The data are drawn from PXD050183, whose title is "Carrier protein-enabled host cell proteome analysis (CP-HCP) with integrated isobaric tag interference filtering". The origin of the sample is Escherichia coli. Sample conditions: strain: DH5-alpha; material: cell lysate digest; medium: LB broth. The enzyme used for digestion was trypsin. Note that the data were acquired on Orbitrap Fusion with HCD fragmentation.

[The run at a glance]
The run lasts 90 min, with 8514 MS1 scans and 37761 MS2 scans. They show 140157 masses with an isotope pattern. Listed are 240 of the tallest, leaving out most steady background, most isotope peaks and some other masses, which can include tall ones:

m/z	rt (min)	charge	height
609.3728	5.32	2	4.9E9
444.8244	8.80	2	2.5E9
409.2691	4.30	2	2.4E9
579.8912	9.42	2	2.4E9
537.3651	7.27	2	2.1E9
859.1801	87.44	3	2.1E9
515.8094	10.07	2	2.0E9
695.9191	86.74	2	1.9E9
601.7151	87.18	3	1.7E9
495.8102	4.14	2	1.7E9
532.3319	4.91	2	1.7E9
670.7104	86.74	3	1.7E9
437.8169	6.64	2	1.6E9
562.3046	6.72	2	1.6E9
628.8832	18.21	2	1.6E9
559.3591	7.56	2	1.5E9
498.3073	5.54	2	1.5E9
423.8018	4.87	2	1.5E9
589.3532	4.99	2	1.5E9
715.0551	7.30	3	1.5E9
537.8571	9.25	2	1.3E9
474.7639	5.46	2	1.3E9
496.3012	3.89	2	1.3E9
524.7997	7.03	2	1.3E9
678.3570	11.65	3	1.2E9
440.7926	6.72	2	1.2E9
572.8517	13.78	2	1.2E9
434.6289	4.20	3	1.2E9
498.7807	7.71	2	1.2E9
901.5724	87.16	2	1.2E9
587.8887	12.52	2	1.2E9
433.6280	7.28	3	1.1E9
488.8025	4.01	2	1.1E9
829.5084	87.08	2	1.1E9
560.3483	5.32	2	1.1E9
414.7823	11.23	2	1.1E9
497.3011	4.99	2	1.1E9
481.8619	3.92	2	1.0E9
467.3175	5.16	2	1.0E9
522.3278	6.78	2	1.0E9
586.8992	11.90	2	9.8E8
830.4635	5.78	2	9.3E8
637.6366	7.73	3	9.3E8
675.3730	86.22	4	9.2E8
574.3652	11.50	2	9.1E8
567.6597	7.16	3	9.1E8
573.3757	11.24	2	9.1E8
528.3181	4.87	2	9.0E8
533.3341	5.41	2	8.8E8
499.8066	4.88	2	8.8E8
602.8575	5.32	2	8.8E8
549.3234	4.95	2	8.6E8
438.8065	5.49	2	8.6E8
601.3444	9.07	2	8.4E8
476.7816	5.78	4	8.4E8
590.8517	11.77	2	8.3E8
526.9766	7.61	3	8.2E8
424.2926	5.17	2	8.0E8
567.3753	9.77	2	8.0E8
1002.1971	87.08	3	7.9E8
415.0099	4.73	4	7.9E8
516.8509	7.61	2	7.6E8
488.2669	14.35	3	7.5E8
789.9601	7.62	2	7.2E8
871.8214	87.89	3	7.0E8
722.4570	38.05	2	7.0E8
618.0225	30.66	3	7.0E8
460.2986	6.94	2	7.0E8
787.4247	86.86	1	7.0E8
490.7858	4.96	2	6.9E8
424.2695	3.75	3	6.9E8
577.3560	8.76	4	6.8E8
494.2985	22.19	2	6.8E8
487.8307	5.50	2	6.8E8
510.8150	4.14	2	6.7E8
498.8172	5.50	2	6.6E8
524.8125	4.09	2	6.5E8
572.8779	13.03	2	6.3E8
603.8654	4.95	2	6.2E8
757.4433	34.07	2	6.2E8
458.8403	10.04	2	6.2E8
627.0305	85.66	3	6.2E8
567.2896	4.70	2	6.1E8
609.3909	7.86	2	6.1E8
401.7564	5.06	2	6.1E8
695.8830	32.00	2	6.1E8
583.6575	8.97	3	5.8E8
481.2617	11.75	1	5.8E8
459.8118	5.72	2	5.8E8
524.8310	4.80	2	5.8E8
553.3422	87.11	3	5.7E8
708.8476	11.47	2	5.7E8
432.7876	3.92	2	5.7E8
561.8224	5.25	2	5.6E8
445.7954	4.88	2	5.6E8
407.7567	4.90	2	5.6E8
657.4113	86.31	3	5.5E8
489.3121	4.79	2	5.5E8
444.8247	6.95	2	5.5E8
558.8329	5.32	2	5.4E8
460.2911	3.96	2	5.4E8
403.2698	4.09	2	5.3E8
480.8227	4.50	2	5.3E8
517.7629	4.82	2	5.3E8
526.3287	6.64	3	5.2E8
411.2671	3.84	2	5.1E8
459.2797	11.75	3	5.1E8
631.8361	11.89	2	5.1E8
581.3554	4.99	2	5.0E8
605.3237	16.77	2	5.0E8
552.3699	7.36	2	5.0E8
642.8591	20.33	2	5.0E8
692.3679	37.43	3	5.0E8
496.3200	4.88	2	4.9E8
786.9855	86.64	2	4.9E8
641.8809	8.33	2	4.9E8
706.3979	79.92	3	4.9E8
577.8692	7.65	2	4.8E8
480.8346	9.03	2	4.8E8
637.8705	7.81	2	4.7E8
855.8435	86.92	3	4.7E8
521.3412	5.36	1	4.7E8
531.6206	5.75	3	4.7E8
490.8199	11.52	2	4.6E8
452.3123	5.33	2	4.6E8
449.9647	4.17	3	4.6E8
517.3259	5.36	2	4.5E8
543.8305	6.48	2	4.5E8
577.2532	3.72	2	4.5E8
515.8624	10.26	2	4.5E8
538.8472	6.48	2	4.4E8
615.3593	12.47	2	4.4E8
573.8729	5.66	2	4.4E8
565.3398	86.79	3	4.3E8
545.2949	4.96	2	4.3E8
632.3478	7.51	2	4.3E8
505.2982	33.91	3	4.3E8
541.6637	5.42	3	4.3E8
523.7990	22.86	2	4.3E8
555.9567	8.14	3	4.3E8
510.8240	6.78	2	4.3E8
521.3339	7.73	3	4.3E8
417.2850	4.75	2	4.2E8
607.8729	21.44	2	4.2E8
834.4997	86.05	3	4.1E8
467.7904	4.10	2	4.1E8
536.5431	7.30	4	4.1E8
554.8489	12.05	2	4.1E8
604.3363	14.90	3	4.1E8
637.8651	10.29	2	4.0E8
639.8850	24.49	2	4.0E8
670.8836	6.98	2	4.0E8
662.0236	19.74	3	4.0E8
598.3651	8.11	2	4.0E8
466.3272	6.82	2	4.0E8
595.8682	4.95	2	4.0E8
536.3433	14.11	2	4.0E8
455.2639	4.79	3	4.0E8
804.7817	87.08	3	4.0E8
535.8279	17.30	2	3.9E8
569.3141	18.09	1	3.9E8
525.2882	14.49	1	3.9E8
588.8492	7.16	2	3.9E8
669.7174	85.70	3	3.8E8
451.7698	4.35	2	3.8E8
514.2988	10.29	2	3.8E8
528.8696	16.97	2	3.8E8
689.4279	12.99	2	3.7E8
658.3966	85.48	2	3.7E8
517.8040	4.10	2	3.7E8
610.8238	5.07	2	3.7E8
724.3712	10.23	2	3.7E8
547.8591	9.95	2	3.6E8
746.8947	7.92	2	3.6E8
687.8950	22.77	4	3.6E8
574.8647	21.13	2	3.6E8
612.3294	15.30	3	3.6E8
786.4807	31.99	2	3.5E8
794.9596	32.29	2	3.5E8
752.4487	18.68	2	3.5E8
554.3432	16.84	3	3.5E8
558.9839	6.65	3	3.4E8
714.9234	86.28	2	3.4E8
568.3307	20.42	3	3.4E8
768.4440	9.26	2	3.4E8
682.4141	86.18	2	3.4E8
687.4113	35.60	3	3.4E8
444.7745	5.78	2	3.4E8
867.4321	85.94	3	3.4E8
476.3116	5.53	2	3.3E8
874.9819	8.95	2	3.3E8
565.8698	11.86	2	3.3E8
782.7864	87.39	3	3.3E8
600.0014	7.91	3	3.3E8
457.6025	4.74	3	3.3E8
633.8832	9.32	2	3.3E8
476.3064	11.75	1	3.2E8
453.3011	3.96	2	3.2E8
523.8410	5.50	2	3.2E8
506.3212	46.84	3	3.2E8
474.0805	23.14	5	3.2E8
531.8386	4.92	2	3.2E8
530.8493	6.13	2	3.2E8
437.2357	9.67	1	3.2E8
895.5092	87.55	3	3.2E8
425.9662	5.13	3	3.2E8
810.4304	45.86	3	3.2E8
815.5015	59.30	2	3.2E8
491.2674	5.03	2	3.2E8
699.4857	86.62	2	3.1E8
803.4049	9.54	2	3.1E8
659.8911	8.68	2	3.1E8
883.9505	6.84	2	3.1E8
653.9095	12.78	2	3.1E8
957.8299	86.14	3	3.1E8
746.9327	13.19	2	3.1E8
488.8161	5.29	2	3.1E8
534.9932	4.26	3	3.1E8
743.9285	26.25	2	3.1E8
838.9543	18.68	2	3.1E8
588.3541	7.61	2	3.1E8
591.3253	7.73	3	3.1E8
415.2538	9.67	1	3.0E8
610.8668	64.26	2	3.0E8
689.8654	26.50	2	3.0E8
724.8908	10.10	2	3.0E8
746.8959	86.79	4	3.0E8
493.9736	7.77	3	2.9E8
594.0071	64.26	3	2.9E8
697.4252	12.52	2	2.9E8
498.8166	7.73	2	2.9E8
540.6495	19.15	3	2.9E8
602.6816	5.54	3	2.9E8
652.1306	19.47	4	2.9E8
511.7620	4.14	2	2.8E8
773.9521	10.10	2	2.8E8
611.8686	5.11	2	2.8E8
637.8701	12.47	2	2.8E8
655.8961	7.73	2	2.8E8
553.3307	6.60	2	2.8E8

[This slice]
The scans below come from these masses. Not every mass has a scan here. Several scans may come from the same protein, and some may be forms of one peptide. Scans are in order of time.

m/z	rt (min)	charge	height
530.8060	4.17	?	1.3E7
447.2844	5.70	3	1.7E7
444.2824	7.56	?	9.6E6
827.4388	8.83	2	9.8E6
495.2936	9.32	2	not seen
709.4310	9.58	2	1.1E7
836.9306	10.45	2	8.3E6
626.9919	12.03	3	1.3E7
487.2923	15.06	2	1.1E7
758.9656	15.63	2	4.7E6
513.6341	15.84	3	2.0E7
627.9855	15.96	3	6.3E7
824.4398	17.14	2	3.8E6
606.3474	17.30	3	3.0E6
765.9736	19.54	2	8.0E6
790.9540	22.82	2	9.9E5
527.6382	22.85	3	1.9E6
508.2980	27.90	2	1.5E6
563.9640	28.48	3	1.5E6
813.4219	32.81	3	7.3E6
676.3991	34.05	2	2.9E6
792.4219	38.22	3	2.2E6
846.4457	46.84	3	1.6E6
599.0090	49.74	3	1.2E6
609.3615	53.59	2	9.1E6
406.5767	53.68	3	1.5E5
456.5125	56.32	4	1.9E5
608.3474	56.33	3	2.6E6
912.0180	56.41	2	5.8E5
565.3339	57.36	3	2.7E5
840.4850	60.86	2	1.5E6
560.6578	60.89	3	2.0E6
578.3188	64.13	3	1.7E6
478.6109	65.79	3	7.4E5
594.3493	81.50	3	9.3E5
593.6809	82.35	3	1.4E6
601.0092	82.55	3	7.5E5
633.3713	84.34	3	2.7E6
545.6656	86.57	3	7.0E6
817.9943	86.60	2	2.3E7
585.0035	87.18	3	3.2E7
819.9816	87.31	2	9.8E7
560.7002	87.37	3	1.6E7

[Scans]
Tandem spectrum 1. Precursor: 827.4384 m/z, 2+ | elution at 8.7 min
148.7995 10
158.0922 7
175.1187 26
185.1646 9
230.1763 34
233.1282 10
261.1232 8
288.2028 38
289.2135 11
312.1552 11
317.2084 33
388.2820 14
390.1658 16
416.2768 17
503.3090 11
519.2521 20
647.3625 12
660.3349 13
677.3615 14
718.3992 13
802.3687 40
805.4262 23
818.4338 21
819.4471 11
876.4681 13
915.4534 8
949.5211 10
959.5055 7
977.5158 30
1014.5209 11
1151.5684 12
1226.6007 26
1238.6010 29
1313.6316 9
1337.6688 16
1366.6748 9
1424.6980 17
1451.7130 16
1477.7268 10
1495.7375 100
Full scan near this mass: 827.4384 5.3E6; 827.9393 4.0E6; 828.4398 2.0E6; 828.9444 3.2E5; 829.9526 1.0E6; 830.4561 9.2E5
Identified fragments: 175.1187 y(1) +R; 288.2028 y(2) +L; 677.3615 y(5) +PYE; 1151.5684 y(11); 1238.6010 y(12) +S; 1337.6688 y(13) +V; 317.2084 b(1) +(tmt)-S; 416.2768 b(2) +V; 503.3090 b(3) +S; 647.3625 b(5) +GS; 718.3992 b(6) +A; 819.4471 b(7) +T; 876.4681 b(8) +G; 977.5158 b(9) +T; 1366.6748 b(12) +PYE; 158.0922 y(1)-NH3; 660.3349 y(5)-NH3; 959.5055 b(9)-H2O; 289.2135 a(1); 388.2820 a(2); 949.5211 a(9); 818.4338 precursor-H2O++; 233.1282 int. PY-CO; 261.1232 int. PY; 390.1658 int. PYE
Match: (tmt)-SVSGSATGTPYELR (confidence 99%)

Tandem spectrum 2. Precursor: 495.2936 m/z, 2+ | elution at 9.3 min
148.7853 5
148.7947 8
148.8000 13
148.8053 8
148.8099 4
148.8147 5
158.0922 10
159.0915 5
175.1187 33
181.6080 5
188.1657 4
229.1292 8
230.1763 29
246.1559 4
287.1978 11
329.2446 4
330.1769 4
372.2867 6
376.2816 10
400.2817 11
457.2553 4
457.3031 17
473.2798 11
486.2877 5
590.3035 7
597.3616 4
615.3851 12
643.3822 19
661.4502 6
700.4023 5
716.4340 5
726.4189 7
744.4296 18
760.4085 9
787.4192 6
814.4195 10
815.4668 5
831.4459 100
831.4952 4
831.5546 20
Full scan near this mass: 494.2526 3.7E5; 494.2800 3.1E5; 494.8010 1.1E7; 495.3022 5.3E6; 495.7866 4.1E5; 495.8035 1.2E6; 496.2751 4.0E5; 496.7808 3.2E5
Identified fragments: 175.1187 y(1) +R; 246.1559 y(2) +A; 590.3035 y(5) +GWT; 287.1978 b(1) +(tmt)-G; 400.2817 b(2) +I; 457.3031 b(3) +G; 643.3822 b(4) +W; 744.4296 b(5) +T; 815.4668 b(6) +A; 158.0922 y(1)-NH3; 229.1292 y(2)-NH3; 330.1769 y(3)-NH3; 726.4189 b(5)-H2O; 372.2867 a(2); 615.3851 a(4); 716.4340 a(5); 486.2877 precursor-H2O++; 159.0915 Imm-W
Match: (tmt)-GIGWTAR (confidence 95%)

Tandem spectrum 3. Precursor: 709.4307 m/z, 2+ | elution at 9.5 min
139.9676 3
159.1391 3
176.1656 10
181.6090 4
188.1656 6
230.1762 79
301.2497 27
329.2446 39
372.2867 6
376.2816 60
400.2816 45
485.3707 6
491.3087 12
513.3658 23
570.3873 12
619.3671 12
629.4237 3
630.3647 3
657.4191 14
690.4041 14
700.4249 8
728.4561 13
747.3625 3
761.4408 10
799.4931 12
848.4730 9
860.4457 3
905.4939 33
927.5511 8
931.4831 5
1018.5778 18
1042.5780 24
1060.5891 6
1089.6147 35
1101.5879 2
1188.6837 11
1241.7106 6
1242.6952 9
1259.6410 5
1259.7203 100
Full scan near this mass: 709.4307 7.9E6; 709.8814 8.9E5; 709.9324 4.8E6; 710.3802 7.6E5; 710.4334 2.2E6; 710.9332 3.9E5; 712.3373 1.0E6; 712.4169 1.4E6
Identified fragments: 376.2816 y(1) +K(tmt); 491.3087 y(2) +D; 619.3671 y(3) +Q; 690.4041 y(4) +A; 761.4408 y(5) +A; 848.4730 y(6) +S; 905.4939 y(7) +G; 1018.5778 y(8) +L; 1089.6147 y(9) +A; 329.2446 b(1) +(tmt)-V; 400.2816 b(2) +A; 513.3658 b(3) +L; 570.3873 b(4) +G; 657.4191 b(5) +S; 728.4561 b(6) +A; 799.4931 b(7) +A; 927.5511 b(8) +Q; 1042.5780 b(9) +D; 301.2497 a(1); 372.2867 a(2); 485.3707 a(3); 629.4237 a(5); 700.4249 precursor-H2O++
Match: (tmt)-VALGSAAQDK(tmt) (confidence 99%)

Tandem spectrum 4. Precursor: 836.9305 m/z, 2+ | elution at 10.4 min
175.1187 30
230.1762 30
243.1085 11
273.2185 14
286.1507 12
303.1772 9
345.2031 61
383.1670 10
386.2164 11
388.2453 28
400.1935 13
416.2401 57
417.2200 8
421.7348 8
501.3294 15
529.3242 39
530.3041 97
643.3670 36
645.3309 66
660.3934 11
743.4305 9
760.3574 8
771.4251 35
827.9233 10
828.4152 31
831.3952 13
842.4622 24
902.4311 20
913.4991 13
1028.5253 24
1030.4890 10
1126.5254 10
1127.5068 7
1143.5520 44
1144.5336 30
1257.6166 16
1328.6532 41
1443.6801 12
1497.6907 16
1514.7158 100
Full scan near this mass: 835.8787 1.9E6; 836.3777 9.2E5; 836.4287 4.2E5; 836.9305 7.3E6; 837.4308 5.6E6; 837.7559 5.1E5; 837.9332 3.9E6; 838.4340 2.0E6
Identified fragments: 175.1187 y(1) +R; 303.1772 y(2) +Q; 417.2200 y(3) +N; 530.3041 y(4) +L; 645.3309 y(5) +D; 760.3574 y(6) +D; 831.3952 y(7) +A; 902.4311 y(8) +A; 1030.4890 y(9) +Q; 1144.5336 y(10) +N; 1257.6166 y(11) +L; 1328.6532 y(12) +A; 643.3670 b(4); 771.4251 b(5) +Q; 842.4622 b(6) +A; 913.4991 b(7) +A; 1028.5253 b(8) +D; 1143.5520 b(9) +D; 286.1507 y(2)-NH3; 400.1935 y(3)-NH3; 1127.5068 y(10)-NH3; 1126.5254 b(9)-NH3; 827.9233 precursor-H2O++; 828.4152 precursor-NH3++; 243.1085 int. NQ
Match: (tmt)-DALNQAADDLNQR (confidence 99%)

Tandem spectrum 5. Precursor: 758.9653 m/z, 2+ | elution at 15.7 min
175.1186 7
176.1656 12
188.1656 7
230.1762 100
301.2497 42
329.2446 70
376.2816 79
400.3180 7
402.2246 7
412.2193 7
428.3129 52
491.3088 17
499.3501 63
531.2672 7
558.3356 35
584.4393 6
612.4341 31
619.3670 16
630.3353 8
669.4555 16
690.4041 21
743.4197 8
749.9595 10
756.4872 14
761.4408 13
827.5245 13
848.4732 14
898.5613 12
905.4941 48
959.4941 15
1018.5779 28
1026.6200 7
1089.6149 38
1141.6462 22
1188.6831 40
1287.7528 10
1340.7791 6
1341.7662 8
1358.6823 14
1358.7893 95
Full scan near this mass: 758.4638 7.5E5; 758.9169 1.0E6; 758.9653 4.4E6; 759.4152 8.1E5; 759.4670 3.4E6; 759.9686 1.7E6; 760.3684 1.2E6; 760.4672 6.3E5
Compared with scan 3, this peptide measures about 99.07 Da heavier. The peaks in common include that scan's y(2), y(3), y(4), y(5), y(6), y(7), y(8) and y(9). Moved by the same mass: scan 3's b(2) to 499.3501 (b(3) here), b(3) to 612.4341 (b(4) here), b(4) to 669.4555 (b(5) here), b(5) to 756.4872 (b(6) here), b(6) to 827.5245 (b(7) here).
Identified fragments: 376.2816 y(1) +K(tmt); 491.3088 y(2) +D; 619.3670 y(3) +Q; 690.4041 y(4) +A; 761.4408 y(5) +A; 848.4732 y(6) +S; 905.4941 y(7) +G; 1018.5779 y(8) +L; 1089.6149 y(9) +A; 1188.6831 y(10) +V; 329.2446 b(1) +(tmt)-V; 428.3129 b(2) +V; 499.3501 b(3) +A; 612.4341 b(4) +L; 669.4555 b(5) +G; 756.4872 b(6) +S; 827.5245 b(7) +A; 898.5613 b(8) +A; 1026.6200 b(9) +Q; 1141.6462 b(10) +D; 743.4197 y(5)-H2O; 301.2497 a(1); 400.3180 a(2); 584.4393 a(4); 749.9595 precursor-H2O++
Match: (tmt)-VVALGSAAQDK(tmt) (confidence 99%)

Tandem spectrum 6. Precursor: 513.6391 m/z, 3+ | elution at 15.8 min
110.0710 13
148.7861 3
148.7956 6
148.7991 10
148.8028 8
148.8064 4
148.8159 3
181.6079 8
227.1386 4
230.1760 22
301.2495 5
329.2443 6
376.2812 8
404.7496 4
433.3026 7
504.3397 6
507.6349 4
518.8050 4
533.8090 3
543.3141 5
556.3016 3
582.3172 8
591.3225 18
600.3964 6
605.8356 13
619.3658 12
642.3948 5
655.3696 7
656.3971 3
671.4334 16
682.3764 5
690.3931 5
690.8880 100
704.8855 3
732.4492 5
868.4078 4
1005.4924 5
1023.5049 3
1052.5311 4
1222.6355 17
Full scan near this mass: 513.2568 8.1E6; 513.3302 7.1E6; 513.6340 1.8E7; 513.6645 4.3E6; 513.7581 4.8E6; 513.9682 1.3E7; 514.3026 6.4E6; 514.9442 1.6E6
Identified fragments: no assignments
Match: no peptide assigned

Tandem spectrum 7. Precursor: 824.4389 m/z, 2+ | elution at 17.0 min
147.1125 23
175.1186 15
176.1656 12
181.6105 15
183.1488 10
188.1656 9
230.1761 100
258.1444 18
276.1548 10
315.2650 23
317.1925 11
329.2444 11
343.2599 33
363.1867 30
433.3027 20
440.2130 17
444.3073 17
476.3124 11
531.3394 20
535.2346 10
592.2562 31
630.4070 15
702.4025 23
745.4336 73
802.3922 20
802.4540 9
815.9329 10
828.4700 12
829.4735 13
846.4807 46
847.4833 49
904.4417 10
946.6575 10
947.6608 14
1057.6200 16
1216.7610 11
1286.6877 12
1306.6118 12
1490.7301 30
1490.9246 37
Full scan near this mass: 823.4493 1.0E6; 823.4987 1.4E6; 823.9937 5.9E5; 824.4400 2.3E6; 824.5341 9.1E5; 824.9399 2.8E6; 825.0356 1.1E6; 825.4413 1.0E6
Identified fragments: no assignments
Match: no peptide assigned

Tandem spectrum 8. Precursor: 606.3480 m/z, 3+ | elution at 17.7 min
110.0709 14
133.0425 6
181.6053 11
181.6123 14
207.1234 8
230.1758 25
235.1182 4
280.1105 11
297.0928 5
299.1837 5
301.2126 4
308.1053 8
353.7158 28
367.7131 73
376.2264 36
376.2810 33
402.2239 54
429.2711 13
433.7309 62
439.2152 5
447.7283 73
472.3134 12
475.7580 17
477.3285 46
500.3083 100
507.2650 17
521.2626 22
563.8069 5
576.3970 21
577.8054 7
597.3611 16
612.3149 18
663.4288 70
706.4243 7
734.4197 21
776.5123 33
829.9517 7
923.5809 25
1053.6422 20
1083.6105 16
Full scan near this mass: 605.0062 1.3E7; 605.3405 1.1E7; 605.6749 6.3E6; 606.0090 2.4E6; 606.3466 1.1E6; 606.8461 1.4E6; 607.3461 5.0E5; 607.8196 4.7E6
Identified fragments: 376.2810 y(1) +K(tmt); 477.3285 y(2) +T; 576.3970 y(3) +V; 663.4288 y(4) +S; 776.5123 y(5) +L; 923.5809 y(6) +F; 1083.6105 y(7) +C(cam); 301.2126 b(1) +(tmt)-A; 429.2711 b(3) +AG; 500.3083 b(4) +A; 597.3611 b(5) +P; 734.4197 b(6) +H; 367.7131 b(6)++; 447.7283 b(7)++ +C(cam); 521.2626 b(8)++ +F; 577.8054 b(9)++ +L; 612.3149 b(10)-H2O++; 472.3134 a(4); 706.4243 a(6); 207.1234 int. PH-CO; 235.1182 int. PH; 110.0709 Imm-H; 133.0425 Imm-C(cam)
Match: (tmt)-AAGAPHC(cam)FLSVTK(tmt) (confidence 99%)

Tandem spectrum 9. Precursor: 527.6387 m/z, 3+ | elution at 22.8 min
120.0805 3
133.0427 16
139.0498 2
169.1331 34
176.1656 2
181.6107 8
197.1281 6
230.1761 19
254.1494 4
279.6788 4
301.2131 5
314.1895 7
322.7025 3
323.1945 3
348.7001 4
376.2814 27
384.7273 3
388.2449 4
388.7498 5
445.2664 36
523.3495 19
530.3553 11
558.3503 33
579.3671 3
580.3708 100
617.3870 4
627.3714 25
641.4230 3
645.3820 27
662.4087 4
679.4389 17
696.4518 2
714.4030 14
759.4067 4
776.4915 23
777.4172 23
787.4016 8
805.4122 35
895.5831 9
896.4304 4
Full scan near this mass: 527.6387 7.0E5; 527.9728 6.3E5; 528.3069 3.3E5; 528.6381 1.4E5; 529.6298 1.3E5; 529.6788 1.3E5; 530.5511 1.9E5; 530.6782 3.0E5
Identified fragments: 376.2814 y(1) +K(tmt); 523.3495 y(2) +F; 580.3708 y(3) +G; 679.4389 y(4) +V; 776.4915 y(5) +P; 388.7498 y(5)++; 301.2131 b(1) +(tmt)-A; 388.2449 b(2) +S; 445.2664 b(3) +G; 558.3503 b(4) +L; 645.3820 b(5) +S; 805.4122 b(6) +C(cam); 662.4087 y(4)-NH3; 627.3714 b(5)-H2O; 787.4016 b(6)-H2O; 530.3553 a(4); 617.3870 a(5); 777.4172 a(6); 120.0805 Imm-F; 133.0427 Imm-C(cam)
Match: (tmt)-ASGLSC(cam)PVGFK(tmt) (confidence 99%)

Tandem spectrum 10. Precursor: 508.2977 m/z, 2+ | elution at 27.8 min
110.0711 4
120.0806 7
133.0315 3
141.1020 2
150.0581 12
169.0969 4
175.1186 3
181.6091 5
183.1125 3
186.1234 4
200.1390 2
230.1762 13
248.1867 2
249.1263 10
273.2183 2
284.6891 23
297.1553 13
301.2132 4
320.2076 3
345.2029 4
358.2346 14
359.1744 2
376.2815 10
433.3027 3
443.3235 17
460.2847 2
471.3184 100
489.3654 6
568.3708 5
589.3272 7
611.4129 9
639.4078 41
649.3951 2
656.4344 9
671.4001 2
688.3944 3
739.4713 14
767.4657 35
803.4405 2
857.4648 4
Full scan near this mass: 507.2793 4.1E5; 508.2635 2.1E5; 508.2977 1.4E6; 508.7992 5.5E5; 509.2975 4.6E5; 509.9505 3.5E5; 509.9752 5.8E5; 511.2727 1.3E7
Identified fragments: 150.0581 y(1) +M; 249.1263 y(2) +V; 301.2132 b(1) +(tmt)-A; 358.2346 b(2) +G; 471.3184 b(3) +L; 568.3708 b(4) +P; 639.4078 b(5) +A; 767.4657 b(6) +Q; 273.2183 a(1); 443.3235 a(3); 611.4129 a(5); 739.4713 a(6); 141.1020 int. PA-CO; 169.0969 int. PA
Match: (tmt)-AGLPAQVM (confidence 99%)

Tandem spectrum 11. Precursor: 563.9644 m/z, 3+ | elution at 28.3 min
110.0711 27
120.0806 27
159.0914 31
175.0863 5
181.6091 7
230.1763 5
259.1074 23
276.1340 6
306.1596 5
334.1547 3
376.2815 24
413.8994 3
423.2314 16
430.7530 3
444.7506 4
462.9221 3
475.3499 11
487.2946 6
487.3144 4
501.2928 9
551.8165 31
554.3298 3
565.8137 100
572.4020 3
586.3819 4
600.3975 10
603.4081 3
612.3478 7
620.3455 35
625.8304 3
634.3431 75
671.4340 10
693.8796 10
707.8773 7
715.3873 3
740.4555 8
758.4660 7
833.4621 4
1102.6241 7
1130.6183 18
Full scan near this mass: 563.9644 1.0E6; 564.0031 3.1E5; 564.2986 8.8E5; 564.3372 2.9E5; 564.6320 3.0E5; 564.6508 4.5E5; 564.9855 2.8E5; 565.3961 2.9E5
Identified fragments: 276.1340 y(2) +WA; 444.7506 b(6)++; 501.2928 b(7)++ +L; 1130.6183 b(8) +E; 565.8137 b(8)++; 634.3431 b(9)++ +H; 707.8773 b(10)++ +F; 554.3298 b(3)-NH3; 625.8304 b(9)-NH3++; 1102.6241 a(8); 306.1596 int. FW-CO; 334.1547 int. FW; 110.0711 Imm-H; 120.0806 Imm-F; 159.0914 Imm-W
Match: (tmt)-NARPGYLEHFWA (confidence 75%) or none of these (confidence 25%)

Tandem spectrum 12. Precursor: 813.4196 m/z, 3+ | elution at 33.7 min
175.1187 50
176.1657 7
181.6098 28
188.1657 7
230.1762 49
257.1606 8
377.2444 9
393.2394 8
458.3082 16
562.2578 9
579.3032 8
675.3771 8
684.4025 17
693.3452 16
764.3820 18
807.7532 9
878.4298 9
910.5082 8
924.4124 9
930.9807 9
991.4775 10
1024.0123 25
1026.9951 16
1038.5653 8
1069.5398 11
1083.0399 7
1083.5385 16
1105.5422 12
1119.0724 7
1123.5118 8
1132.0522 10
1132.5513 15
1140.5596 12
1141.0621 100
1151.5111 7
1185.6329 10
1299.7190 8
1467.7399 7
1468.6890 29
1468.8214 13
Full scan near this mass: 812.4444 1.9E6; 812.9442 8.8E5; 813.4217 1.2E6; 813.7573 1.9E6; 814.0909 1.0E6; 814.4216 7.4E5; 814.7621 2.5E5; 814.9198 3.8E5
Identified fragments: 175.1187 y(1) +R; 458.3082 y(4) +AIV; 684.4025 y(6) +PE; 393.2394 b(1) +(tmt)-Y; 579.3032 b(3) +GE; 693.3452 b(4) +N; 764.3820 b(5) +A; 924.4124 b(6) +C(cam); 1123.5118 b(8) +QA; 1083.0399 b(17)++; 1132.5513 b(18)++ +V; 257.1606 y(2)-NH3; 910.5082 y(8)-NH3; 1038.5653 y(9)-NH3; 1185.6329 y(10)-NH3; 807.7532 precursor-NH3+++; 1083.5385 b(17)++ isotope
Match: (tmt)-YGENAC(cam)QALFQSRPEAIVR (confidence 99%)

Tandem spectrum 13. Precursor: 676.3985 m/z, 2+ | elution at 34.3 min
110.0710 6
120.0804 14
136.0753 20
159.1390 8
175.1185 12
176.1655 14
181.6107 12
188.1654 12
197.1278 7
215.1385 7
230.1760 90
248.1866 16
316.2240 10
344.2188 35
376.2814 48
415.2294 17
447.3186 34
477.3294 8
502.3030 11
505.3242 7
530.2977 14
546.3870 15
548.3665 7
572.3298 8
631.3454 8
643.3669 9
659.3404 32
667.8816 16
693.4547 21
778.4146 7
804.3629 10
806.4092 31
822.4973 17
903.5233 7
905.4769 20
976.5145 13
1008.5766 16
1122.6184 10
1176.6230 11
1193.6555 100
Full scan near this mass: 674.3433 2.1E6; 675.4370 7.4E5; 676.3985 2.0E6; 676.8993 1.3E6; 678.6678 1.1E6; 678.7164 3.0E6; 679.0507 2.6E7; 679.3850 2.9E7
Identified fragments: 376.2814 y(1) +K(tmt); 447.3186 y(2) +A; 546.3870 y(3) +V; 693.4547 y(4) +F; 822.4973 y(5) +E; 1008.5766 y(6) +W; 344.2188 b(1) +(tmt)-N; 530.2977 b(2) +W; 659.3404 b(3) +E; 806.4092 b(4) +F; 905.4769 b(5) +V; 976.5145 b(6) +A; 316.2240 a(1); 502.3030 a(2); 631.3454 a(3); 778.4146 a(4); 667.8816 precursor-NH3++; 120.0804 Imm-F
Match: (tmt)-NWEFVAK(tmt) (confidence 99%)

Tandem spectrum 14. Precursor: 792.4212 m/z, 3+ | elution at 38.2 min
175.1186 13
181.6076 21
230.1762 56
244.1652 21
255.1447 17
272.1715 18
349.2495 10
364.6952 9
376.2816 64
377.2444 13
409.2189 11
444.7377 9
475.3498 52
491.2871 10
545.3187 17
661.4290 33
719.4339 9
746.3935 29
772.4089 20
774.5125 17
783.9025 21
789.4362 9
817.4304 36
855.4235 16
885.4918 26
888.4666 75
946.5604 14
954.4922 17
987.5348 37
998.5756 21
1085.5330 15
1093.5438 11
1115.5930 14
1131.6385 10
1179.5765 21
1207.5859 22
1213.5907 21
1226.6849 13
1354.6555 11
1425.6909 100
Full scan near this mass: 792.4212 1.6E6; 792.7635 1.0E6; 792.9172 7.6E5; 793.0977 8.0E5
Identified fragments: 376.2816 y(1) +K(tmt); 475.3498 y(2) +V; 661.4290 y(3) +W; 774.5125 y(4) +L; 946.5604 y(6) +GD; 1131.6385 y(8) +GQ; 545.3187 b(3) +(tmt)-VTD; 746.3935 b(6) +GSG; 817.4304 b(7) +A; 888.4666 b(8) +A; 987.5348 b(9) +V; 1115.5930 b(10) +Q; 789.4362 a(7)
Match: (tmt)-VTDGSGAAVQEGQGDLWVK(tmt) (confidence 90%)

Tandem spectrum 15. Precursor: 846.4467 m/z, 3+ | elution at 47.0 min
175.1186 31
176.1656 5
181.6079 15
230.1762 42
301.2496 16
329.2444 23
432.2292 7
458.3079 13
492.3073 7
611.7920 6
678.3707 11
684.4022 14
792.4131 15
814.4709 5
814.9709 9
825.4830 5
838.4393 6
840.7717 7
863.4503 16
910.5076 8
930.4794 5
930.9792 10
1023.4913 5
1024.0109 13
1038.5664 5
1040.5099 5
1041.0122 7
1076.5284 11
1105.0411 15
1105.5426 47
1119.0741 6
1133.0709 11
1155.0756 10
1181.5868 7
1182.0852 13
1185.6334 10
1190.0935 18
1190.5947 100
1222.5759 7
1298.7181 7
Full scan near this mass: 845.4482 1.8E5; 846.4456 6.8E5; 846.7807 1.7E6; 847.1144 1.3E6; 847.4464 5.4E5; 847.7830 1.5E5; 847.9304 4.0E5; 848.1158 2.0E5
Relative to scan 12, the neutral mass is about 99.08 Da heavier. The peaks in common include scan 12's y(1), y(4) and y(6). Moved by the same mass: scan 12's b(3) to 678.3707 (b(4) here), b(4) to 792.4131 (b(5) here), b(5) to 863.4503 (b(6) here), b(6) to 1023.4913 (b(7) here), b(8) to 1222.5759 (b(9) here).
Identified fragments: 175.1186 y(1) +R; 458.3079 y(4) +AIV; 684.4022 y(6) +PE; 930.4794 y(16)++; 1105.0411 y(19)++ +YGE; 329.2444 b(1) +(tmt)-V; 492.3073 b(2) +Y; 678.3707 b(4) +GE; 792.4131 b(5) +N; 863.4503 b(6) +A; 1023.4913 b(7) +C(cam); 1222.5759 b(9) +QA; 1040.5099 b(16)++; 1182.0852 b(19)++ +AIV; 910.5076 y(8)-NH3; 1038.5664 y(9)-NH3; 1185.6334 y(10)-NH3; 1298.7181 y(11)-NH3; 301.2496 a(1); 840.7717 precursor-NH3+++; 930.9792 y(16)++ isotope; 1041.0122 b(16)++ isotope
Match: (tmt)-VYGENAC(cam)QALFQSRPEAIVR (confidence 99%)

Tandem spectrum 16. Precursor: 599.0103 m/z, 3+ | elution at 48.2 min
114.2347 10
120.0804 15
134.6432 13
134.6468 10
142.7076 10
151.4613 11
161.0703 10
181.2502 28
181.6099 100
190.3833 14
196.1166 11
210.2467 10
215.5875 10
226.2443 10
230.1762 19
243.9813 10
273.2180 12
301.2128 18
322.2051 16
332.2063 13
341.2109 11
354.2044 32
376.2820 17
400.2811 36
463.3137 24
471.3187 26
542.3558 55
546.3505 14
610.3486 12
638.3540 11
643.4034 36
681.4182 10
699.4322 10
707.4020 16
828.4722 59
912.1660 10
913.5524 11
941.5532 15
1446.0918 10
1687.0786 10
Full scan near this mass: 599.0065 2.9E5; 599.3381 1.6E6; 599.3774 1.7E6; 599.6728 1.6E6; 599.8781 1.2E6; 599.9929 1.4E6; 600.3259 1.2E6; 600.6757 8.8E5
Identified fragments: 376.2820 y(1) +K(tmt); 463.3137 y(2) +S; 610.3486 y(3) +M(ox); 707.4020 y(4) +P; 354.2044 y(4)++; 400.2811 b(2) +(tmt)-VA; 699.4322 b(5) +PTT; 828.4722 b(6) +E; 941.5532 b(7) +L; 546.3505 y(3)-CH4SO; 643.4034 y(4)-CH4SO; 322.2051 y(4)-CH4SO++; 681.4182 b(5)-H2O; 120.0804 Imm-F
Match: (tmt)-VAPTTELFPM(ox)SK(tmt) (confidence 99%)

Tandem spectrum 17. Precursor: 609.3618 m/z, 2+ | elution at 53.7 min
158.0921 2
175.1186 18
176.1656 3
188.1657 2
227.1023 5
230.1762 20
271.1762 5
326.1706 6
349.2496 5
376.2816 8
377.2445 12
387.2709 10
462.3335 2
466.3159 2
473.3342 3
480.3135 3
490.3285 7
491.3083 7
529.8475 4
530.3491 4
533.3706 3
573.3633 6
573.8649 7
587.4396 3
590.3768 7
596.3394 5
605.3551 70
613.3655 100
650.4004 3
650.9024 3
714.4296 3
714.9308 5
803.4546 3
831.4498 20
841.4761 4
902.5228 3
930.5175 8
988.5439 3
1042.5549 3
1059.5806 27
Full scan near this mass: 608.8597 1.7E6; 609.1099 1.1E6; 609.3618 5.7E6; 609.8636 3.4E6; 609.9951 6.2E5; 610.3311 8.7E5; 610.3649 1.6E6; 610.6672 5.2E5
Identified fragments: 175.1186 y(1) +R; 387.2709 y(3) +VL; 613.3655 y(5) +PE; 841.4761 y(7) +ID; 377.2445 b(1) +(tmt)-F; 490.3285 b(2) +I; 605.3551 b(3) +D; 831.4498 b(5) +PE; 930.5175 b(6) +V; 158.0921 y(1)-NH3; 271.1762 y(2)-NH3; 596.3394 y(5)-NH3; 349.2496 a(1); 462.3335 a(2); 803.4546 a(5); 902.5228 a(6); 227.1023 int. PE; 326.1706 int. IDP
Match: (tmt)-FIDPEVLR (confidence 98%)

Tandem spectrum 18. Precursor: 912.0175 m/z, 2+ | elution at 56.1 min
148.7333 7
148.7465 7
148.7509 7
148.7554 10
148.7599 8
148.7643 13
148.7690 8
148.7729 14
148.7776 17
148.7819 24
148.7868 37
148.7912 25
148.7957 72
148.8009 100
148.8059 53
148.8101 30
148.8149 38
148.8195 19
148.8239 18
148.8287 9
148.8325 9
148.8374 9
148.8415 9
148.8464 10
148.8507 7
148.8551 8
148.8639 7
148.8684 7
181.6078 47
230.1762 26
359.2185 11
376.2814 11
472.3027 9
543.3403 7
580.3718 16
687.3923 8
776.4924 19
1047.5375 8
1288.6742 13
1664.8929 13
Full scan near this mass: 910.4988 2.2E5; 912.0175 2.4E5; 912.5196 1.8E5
Relative to scan 9, the neutral mass is about 242.13 Da heavier. Shared peaks include scan 9's y(1), y(3) and y(5). Shifted by that mass: scan 9's b(1) to 543.3403 (b(3) here), b(3) to 687.3923 (b(5) here), b(6) to 1047.5375 (b(8) here).
Identified fragments: 376.2814 y(1) +K(tmt); 580.3718 y(3) +GF; 776.4924 y(5) +PV; 359.2185 b(1) +(tmt)-E; 472.3027 b(2) +L; 543.3403 b(3) +A; 687.3923 b(5) +SG; 1047.5375 b(8) +LSC(cam)
Match: (tmt)-ELASGLSC(cam)PVGFK(tmt) (confidence 90%)

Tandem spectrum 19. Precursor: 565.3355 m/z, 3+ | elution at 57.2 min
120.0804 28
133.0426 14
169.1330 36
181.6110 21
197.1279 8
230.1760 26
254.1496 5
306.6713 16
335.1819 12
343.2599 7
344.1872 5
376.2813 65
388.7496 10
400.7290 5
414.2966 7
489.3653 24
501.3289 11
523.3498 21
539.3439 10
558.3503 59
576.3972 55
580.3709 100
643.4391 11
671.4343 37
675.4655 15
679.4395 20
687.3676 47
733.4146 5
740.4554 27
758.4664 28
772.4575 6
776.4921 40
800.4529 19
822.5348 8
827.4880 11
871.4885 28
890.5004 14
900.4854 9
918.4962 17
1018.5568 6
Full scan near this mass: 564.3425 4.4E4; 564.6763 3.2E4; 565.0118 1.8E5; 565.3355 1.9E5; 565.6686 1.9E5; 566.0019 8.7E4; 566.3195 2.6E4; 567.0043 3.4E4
Against scan 9, this peptide measures about 113.09 Da heavier. Shared peaks include scan 9's y(1), y(2), y(3), y(4), y(5) and y(5)++. Moved by the same mass: scan 9's b(1) to 414.2966 (b(2) here), b(2) to 501.3289 (b(3) here), b(3) to 558.3503 (b(4) here), b(4) to 671.4343 (b(5) here), b(5) to 758.4664 (b(6) here).
Identified fragments: 376.2813 y(1) +K(tmt); 523.3498 y(2) +F; 580.3709 y(3) +G; 679.4395 y(4) +V; 776.4921 y(5) +P; 388.7496 y(5)++; 343.2599 b(1) +(tmt)-L; 414.2966 b(2) +A; 501.3289 b(3) +S; 558.3503 b(4) +G; 671.4343 b(5) +L; 758.4664 b(6) +S; 918.4962 b(7) +C(cam); 740.4554 b(6)-H2O; 900.4854 b(7)-H2O; 643.4391 a(5); 890.5004 a(7); 120.0804 Imm-F; 133.0426 Imm-C(cam)
Match: (tmt)-LASGLSC(cam)PVGFK(tmt) (confidence 99%)

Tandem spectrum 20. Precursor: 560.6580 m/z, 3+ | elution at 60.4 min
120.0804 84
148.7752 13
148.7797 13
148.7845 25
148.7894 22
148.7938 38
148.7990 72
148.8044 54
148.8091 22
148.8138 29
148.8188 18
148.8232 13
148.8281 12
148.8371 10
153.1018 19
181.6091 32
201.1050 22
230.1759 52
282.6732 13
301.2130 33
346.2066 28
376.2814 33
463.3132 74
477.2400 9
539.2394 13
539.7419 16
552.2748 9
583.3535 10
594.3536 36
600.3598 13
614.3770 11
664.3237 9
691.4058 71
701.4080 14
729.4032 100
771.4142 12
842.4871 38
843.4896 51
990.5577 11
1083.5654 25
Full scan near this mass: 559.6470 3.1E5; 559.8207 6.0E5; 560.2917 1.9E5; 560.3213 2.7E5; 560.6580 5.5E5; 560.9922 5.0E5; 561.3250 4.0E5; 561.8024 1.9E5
Identified fragments: 376.2814 y(1) +K(tmt); 463.3132 y(2) +S; 594.3536 y(3) +M; 691.4058 y(4) +P; 346.2066 y(4)++; 301.2130 b(1) +(tmt)-A; 600.3598 b(4) +PTT; 729.4032 b(5) +E; 842.4871 b(6) +L; 701.4080 a(5); 120.0804 Imm-F
Match: (tmt)-APTTELFPMSK(tmt) (confidence 99%)

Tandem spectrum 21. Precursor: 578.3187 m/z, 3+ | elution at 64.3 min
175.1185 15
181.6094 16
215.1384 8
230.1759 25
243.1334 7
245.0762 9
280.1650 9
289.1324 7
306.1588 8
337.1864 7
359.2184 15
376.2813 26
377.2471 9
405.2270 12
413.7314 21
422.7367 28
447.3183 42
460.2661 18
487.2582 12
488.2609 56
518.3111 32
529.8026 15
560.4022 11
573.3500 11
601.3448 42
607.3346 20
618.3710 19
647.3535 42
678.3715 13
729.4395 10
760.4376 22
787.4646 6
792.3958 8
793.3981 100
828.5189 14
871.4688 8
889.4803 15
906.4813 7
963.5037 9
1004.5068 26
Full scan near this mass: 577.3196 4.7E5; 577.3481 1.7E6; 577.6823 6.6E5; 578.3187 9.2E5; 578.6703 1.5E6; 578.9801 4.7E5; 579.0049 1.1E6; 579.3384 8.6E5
Identified fragments: 175.1185 y(1) +R; 306.1588 y(2) +M; 405.2270 y(3) +V; 518.3111 y(4) +I; 647.3535 y(5) +E; 760.4376 y(6) +L; 889.4803 y(7) +E; 1004.5068 y(8) +D; 729.4395 b(4); 422.7367 b(5)++ +D; 487.2582 b(6)++ +E; 289.1324 y(2)-NH3; 871.4688 y(7)-H2O; 413.7314 b(5)-H2O++
Match: EELK(tmt)DELEIVMR (confidence 99%)

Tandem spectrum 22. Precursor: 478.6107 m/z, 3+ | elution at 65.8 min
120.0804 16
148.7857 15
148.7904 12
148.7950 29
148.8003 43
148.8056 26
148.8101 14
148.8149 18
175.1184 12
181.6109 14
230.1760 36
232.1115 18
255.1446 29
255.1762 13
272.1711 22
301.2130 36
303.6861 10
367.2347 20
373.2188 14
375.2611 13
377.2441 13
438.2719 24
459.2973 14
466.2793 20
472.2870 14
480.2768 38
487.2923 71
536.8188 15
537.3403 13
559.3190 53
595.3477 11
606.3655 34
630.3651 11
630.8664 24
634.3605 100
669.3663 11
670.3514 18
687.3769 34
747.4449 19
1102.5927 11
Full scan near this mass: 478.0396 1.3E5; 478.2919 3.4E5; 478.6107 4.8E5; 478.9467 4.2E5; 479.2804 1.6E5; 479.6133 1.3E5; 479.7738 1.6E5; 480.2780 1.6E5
Identified fragments: 175.1184 y(1) +R; 272.1711 y(2) +P; 373.2188 y(3) +T; 472.2870 y(4) +V; 559.3190 y(5) +S; 687.3769 y(6) +Q; 634.3605 b(3) +(tmt)-AWF; 747.4449 b(4) +I; 255.1446 y(2)-NH3; 669.3663 y(6)-H2O; 670.3514 y(6)-NH3; 120.0804 Imm-F
Match: (tmt)-AWFIQSVTPR (confidence 99%)

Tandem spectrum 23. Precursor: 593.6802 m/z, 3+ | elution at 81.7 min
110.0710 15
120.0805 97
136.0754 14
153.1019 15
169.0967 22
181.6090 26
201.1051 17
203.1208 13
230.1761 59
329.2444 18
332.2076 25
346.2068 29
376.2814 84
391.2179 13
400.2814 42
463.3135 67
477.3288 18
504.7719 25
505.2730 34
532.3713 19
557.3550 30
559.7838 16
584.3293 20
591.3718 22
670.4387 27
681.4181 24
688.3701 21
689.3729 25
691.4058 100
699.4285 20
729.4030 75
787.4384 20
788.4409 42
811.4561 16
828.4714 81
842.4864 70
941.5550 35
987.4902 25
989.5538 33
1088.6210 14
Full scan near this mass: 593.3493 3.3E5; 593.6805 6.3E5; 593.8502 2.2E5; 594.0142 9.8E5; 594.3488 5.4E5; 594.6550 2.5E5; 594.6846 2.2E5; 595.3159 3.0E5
Against scan 16, the neutral mass is about 15.99 Da lighter. Shared peaks include scan 16's b(2), b(5), b(6), b(7), y(1) and y(2). Shifted by that mass, divided by the ion's charge: scan 16's y(4) to 691.4058, y(4)++ to 346.2068.
Identified fragments: 376.2814 y(1) +K(tmt); 463.3135 y(2) +S; 691.4058 y(4) +PM; 346.2068 y(4)++; 329.2444 b(1) +(tmt)-V; 400.2814 b(2) +A; 699.4285 b(5) +PTT; 828.4714 b(6) +E; 941.5550 b(7) +L; 1088.6210 b(8) +F; 681.4181 b(5)-H2O; 169.0967 int. AP; 120.0805 Imm-F
Match: (tmt)-VAPTTELFPMSK(tmt) (confidence 99%)

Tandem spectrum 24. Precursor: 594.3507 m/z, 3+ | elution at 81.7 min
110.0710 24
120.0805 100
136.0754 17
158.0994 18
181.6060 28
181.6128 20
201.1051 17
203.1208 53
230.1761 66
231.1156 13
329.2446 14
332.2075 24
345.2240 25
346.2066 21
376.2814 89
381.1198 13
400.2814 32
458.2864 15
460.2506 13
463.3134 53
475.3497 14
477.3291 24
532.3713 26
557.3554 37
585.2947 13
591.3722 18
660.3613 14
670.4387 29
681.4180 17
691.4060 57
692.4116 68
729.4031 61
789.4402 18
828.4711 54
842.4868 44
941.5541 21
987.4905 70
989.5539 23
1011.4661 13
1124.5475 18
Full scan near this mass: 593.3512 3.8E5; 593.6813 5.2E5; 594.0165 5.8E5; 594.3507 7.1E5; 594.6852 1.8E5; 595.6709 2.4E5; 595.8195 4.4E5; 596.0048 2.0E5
Identified fragments: 376.2814 y(1) +K(tmt); 463.3134 y(2) +S; 691.4060 y(4) +PM; 346.2066 y(4)++; 329.2446 b(1) +(tmt)-V; 400.2814 b(2) +A; 828.4711 b(6); 941.5541 b(7) +L; 681.4180 b(5)-H2O; 120.0805 Imm-F; 692.4116 y(4) isotope
Match: (tmt)-VAPTTELFPMSK(tmt) as its M+2 isotope (confidence 99%)

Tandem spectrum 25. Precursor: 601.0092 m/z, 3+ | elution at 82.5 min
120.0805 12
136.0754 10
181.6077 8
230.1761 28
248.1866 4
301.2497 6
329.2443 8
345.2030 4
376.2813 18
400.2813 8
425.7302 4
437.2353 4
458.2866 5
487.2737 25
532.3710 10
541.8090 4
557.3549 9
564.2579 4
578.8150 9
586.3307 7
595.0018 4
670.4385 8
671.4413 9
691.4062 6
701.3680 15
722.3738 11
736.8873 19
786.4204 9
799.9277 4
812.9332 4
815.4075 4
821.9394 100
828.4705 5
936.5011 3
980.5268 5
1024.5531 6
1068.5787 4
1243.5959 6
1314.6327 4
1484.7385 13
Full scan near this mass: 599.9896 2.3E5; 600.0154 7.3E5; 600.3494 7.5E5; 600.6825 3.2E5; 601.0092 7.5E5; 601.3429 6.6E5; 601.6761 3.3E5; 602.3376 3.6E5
Identified fragments: no assignments
Match: no confident match

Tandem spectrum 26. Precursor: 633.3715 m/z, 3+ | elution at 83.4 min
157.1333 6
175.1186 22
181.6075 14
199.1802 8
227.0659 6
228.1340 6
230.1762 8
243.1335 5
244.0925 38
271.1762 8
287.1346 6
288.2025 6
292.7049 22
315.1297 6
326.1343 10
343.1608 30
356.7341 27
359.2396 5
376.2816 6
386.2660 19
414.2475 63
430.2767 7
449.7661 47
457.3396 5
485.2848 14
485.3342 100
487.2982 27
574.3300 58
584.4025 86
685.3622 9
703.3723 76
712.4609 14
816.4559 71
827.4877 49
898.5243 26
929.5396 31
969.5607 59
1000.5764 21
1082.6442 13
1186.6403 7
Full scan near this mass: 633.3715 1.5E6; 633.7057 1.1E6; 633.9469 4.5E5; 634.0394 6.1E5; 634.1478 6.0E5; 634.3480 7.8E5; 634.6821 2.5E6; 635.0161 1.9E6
Identified fragments: 175.1186 y(1) +R; 288.2025 y(2) +I; 359.2396 y(3) +A; 430.2767 y(4) +A; 487.2982 y(5) +G; 574.3300 y(6) +S; 703.3723 y(7) +E; 816.4559 y(8) +L; 929.5396 y(9) +L; 1000.5764 y(10) +A; 1186.6403 y(12) +DA; 712.4609 b(5); 827.4877 b(6) +D; 898.5243 b(7) +A; 969.5607 b(8) +A; 1082.6442 b(9) +L; 271.1762 y(2)-NH3; 685.3622 y(7)-H2O; 228.1340 int. VQ; 243.1335 int. LE; 244.0925 int. QD; 287.1346 int. SGAA; 315.1297 int. QDA; 343.1608 int. VQD
Match: (tmt)-GVVVQDAALLESGAAIR (confidence 99%)

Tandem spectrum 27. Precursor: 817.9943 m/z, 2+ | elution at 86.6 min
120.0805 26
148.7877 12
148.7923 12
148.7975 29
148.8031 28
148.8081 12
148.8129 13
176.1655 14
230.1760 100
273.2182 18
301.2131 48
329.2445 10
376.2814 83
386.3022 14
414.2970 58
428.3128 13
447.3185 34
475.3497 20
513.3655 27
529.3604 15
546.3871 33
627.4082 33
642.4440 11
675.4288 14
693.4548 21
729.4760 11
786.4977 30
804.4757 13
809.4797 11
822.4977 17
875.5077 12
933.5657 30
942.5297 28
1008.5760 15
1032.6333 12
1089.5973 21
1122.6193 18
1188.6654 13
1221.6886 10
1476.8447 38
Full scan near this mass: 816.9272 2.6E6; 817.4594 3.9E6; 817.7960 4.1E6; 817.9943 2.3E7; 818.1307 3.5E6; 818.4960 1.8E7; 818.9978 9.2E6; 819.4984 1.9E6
Compared with scan 13, this peptide measures about 283.19 Da heavier. The peaks in common include that scan's y(1), y(2), y(3), y(4), y(5) and y(6). Moved by the same mass: that scan's b(1) to 627.4082 (b(4) here), b(3) to 942.5297 (b(6) here), b(4) to 1089.5973 (b(7) here), b(5) to 1188.6654 (b(8) here).
Identified fragments: 376.2814 y(1) +K(tmt); 447.3185 y(2) +A; 546.3871 y(3) +V; 693.4548 y(4) +F; 822.4977 y(5) +E; 1008.5760 y(6) +W; 1122.6193 y(7) +N; 1221.6886 y(8) +V; 301.2131 b(1) +(tmt)-A; 414.2970 b(2) +L; 513.3655 b(3) +V; 627.4082 b(4) +N; 942.5297 b(6) +WE; 1089.5973 b(7) +F; 1188.6654 b(8) +V; 529.3604 y(3)-NH3; 804.4757 y(5)-H2O; 273.2182 a(1); 386.3022 a(2); 809.4797 precursor-NH3++; 120.0805 Imm-F
Match: (tmt)-ALVNWEFVAK(tmt) (confidence 99%)

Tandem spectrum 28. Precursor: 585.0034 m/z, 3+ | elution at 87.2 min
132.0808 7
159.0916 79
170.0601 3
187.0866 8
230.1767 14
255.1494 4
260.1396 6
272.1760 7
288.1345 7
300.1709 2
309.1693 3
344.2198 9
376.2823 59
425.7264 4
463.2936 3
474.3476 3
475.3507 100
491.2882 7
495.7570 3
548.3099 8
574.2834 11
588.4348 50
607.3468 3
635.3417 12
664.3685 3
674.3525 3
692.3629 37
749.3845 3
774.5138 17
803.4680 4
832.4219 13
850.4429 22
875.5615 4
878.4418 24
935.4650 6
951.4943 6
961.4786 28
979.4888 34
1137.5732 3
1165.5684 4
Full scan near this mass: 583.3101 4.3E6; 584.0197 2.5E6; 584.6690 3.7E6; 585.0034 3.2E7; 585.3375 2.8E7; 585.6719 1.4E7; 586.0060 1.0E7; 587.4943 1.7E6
Identified fragments: 376.2823 y(1) +K(tmt); 475.3507 y(2) +V; 588.4348 y(3) +L; 774.5138 y(4) +W; 875.5615 y(5) +T; 344.2198 b(1) +(tmt)-N; 491.2882 b(2) +F; 548.3099 b(3) +G; 635.3417 b(4) +S; 692.3629 b(5) +G; 878.4418 b(6) +W; 979.4888 b(7) +T; 1165.5684 b(8) +W; 674.3525 b(5)-H2O; 961.4786 b(7)-H2O; 463.2936 a(2); 607.3468 a(4); 664.3685 a(5); 951.4943 a(7); 1137.5732 a(8); 159.0916 Imm-W
Match: (tmt)-NFGSGWTWLVK(tmt) (confidence 99%)

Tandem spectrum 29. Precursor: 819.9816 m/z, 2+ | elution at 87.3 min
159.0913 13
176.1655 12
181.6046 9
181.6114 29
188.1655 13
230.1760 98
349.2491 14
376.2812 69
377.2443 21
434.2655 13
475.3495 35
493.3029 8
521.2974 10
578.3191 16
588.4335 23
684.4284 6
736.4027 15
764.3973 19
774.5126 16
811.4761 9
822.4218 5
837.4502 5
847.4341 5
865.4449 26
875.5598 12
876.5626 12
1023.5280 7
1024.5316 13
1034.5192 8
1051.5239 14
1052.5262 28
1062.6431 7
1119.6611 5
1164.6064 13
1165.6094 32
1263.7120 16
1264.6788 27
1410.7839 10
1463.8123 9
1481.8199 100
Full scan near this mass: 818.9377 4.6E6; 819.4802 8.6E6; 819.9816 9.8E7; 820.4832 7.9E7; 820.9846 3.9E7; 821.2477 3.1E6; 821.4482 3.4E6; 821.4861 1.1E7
Relative to scan 28, the neutral mass is about 114.04 Da lighter. The peaks in common include scan 28's y(1), y(2), y(3), y(4) and y(5). Shifted by that mass: that scan's b(2) to 377.2443 (b(1) here), b(3) to 434.2655 (b(2) here), b(4) to 521.2974 (b(3) here), b(5) to 578.3191 (b(4) here), b(6) to 764.3973 (b(5) here).
Identified fragments: 376.2812 y(1) +K(tmt); 475.3495 y(2) +V; 588.4335 y(3) +L; 774.5126 y(4) +W; 875.5598 y(5) +T; 377.2443 b(1) +(tmt)-F; 434.2655 b(2) +G; 521.2974 b(3) +S; 578.3191 b(4) +G; 764.3973 b(5) +W; 865.4449 b(6) +T; 1051.5239 b(7) +W; 1164.6064 b(8) +L; 847.4341 b(6)-H2O; 349.2491 a(1); 493.3029 a(3); 736.4027 a(5); 837.4502 a(6); 1023.5280 a(7); 811.4761 precursor-NH3++; 159.0913 Imm-W; 876.5626 y(5) isotope
Match: (tmt)-FGSGWTWLVK(tmt) (confidence 99%)

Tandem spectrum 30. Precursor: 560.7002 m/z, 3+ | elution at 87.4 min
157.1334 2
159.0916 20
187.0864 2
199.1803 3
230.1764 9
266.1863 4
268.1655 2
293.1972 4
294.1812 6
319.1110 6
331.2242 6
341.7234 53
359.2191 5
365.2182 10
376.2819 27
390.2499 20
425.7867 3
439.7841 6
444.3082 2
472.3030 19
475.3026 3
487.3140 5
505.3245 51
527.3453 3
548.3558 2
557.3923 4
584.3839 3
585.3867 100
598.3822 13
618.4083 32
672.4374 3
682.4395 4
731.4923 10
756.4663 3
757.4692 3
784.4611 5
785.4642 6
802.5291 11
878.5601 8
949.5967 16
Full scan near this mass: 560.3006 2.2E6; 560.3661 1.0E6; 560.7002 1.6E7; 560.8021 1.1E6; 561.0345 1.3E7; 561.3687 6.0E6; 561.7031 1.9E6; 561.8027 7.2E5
Identified fragments: 376.2819 y(1) +K(tmt); 505.3245 y(2) +E; 618.4083 y(3) +L; 731.4923 y(4) +L; 802.5291 y(5) +A; 548.3558 y(8)++ +PPV; 359.2191 b(1) +(tmt)-E; 472.3030 b(2) +L; 585.3867 b(3) +L; 682.4395 b(4) +P; 878.5601 b(6) +PV; 949.5967 b(7) +A; 487.3140 y(2)-H2O; 331.2242 a(1); 444.3082 a(2); 557.3923 a(3); 268.1655 int. PVA; 294.1812 int. PPV
Match: (tmt)-ELLPPVALLEK(tmt) (confidence 99%)

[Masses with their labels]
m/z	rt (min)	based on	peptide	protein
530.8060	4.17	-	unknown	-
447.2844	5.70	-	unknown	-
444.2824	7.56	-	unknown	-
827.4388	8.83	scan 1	(tmt)-SVSGSATGTPYELR	ahr
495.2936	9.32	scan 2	(tmt)-GIGWTAR	ahr
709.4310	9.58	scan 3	(tmt)-VALGSAAQDK(tmt)	ahr
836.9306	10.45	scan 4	(tmt)-DALNQAADDLNQR	zapA
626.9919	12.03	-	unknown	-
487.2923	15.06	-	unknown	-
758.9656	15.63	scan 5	(tmt)-VVALGSAAQDK(tmt)	ahr
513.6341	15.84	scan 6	unknown	-
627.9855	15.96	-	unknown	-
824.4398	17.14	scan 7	unknown	-
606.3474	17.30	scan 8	(tmt)-AAGAPHC(cam)FLSVTK(tmt)	aroG
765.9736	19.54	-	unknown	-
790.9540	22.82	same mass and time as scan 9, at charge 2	(tmt)-ASGLSC(cam)PVGFK(tmt)	aroG
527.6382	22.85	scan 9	(tmt)-ASGLSC(cam)PVGFK(tmt)	aroG
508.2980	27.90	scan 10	(tmt)-AGLPAQVM	aroG
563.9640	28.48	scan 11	(tmt)-NARPGYLEHFWA (uncertain)	sodB, if the peptide is right
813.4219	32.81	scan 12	(tmt)-YGENAC(cam)QALFQSRPEAIVR	yfiF
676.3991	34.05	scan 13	(tmt)-NWEFVAK(tmt)	sodB
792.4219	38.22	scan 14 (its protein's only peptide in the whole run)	(tmt)-VTDGSGAAVQEGQGDLWVK(tmt)	lolA (rests on one peptide)
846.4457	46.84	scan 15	(tmt)-VYGENAC(cam)QALFQSRPEAIVR	yfiF
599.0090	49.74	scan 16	(tmt)-VAPTTELFPM(ox)SK(tmt)	ahr
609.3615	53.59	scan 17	(tmt)-FIDPEVLR	yfiF
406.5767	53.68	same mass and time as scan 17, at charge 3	(tmt)-FIDPEVLR	yfiF
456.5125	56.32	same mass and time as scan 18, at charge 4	(tmt)-ELASGLSC(cam)PVGFK(tmt)	aroG
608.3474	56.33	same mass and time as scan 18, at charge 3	(tmt)-ELASGLSC(cam)PVGFK(tmt)	aroG
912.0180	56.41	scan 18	(tmt)-ELASGLSC(cam)PVGFK(tmt)	aroG
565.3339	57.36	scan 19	(tmt)-LASGLSC(cam)PVGFK(tmt)	aroG
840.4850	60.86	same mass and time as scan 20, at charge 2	(tmt)-APTTELFPMSK(tmt)	ahr
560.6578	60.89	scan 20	(tmt)-APTTELFPMSK(tmt)	ahr
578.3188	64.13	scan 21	EELK(tmt)DELEIVMR	aroG
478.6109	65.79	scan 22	(tmt)-AWFIQSVTPR	yfiF
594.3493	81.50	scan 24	(tmt)-VAPTTELFPMSK(tmt) as its M+2 isotope	ahr
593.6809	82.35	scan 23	(tmt)-VAPTTELFPMSK(tmt)	ahr
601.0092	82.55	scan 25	unknown	-
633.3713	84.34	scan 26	(tmt)-GVVVQDAALLESGAAIR	yfiF
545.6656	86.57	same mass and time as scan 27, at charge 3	(tmt)-ALVNWEFVAK(tmt)	sodB
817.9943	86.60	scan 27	(tmt)-ALVNWEFVAK(tmt)	sodB
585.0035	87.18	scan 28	(tmt)-NFGSGWTWLVK(tmt)	sodB
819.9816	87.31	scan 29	(tmt)-FGSGWTWLVK(tmt)	sodB
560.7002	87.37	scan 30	(tmt)-ELLPPVALLEK(tmt)	aroG

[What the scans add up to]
- Scans 1, 2, 3, 5, 16, 20, 23 and 24: 6 peptides of Aldehyde reductase Ahr (ahr, P27250). These scans cover residues 69-79, 88-94, 281-294 and 305-316 of its 339 residues.
- Scans 8, 9, 10, 18, 19, 21 and 30: 7 peptides of Phospho-2-dehydro-3-deoxyheptonate aldolase, Phe-sensitive (aroG, P0AB92). These scans cover residues 15-25, 81-92, 174-186, 202-214 and 256-263 of its 350 residues.
- Scans 12, 15, 17, 22 and 26: 5 peptides of Uncharacterized tRNA/rRNA methyltransferase YfiF (yfiF, P0AGJ6). These scans cover residues 94-101, 110-139 and 225-241 of its 345 residues.
- Scans 13, 27, 28 and 29: 4 peptides of Superoxide dismutase [Fe] (sodB, P0AGD5). These scans cover residues 118-128 and 180-189 of its 193 residues. Scan 11 may belong here too.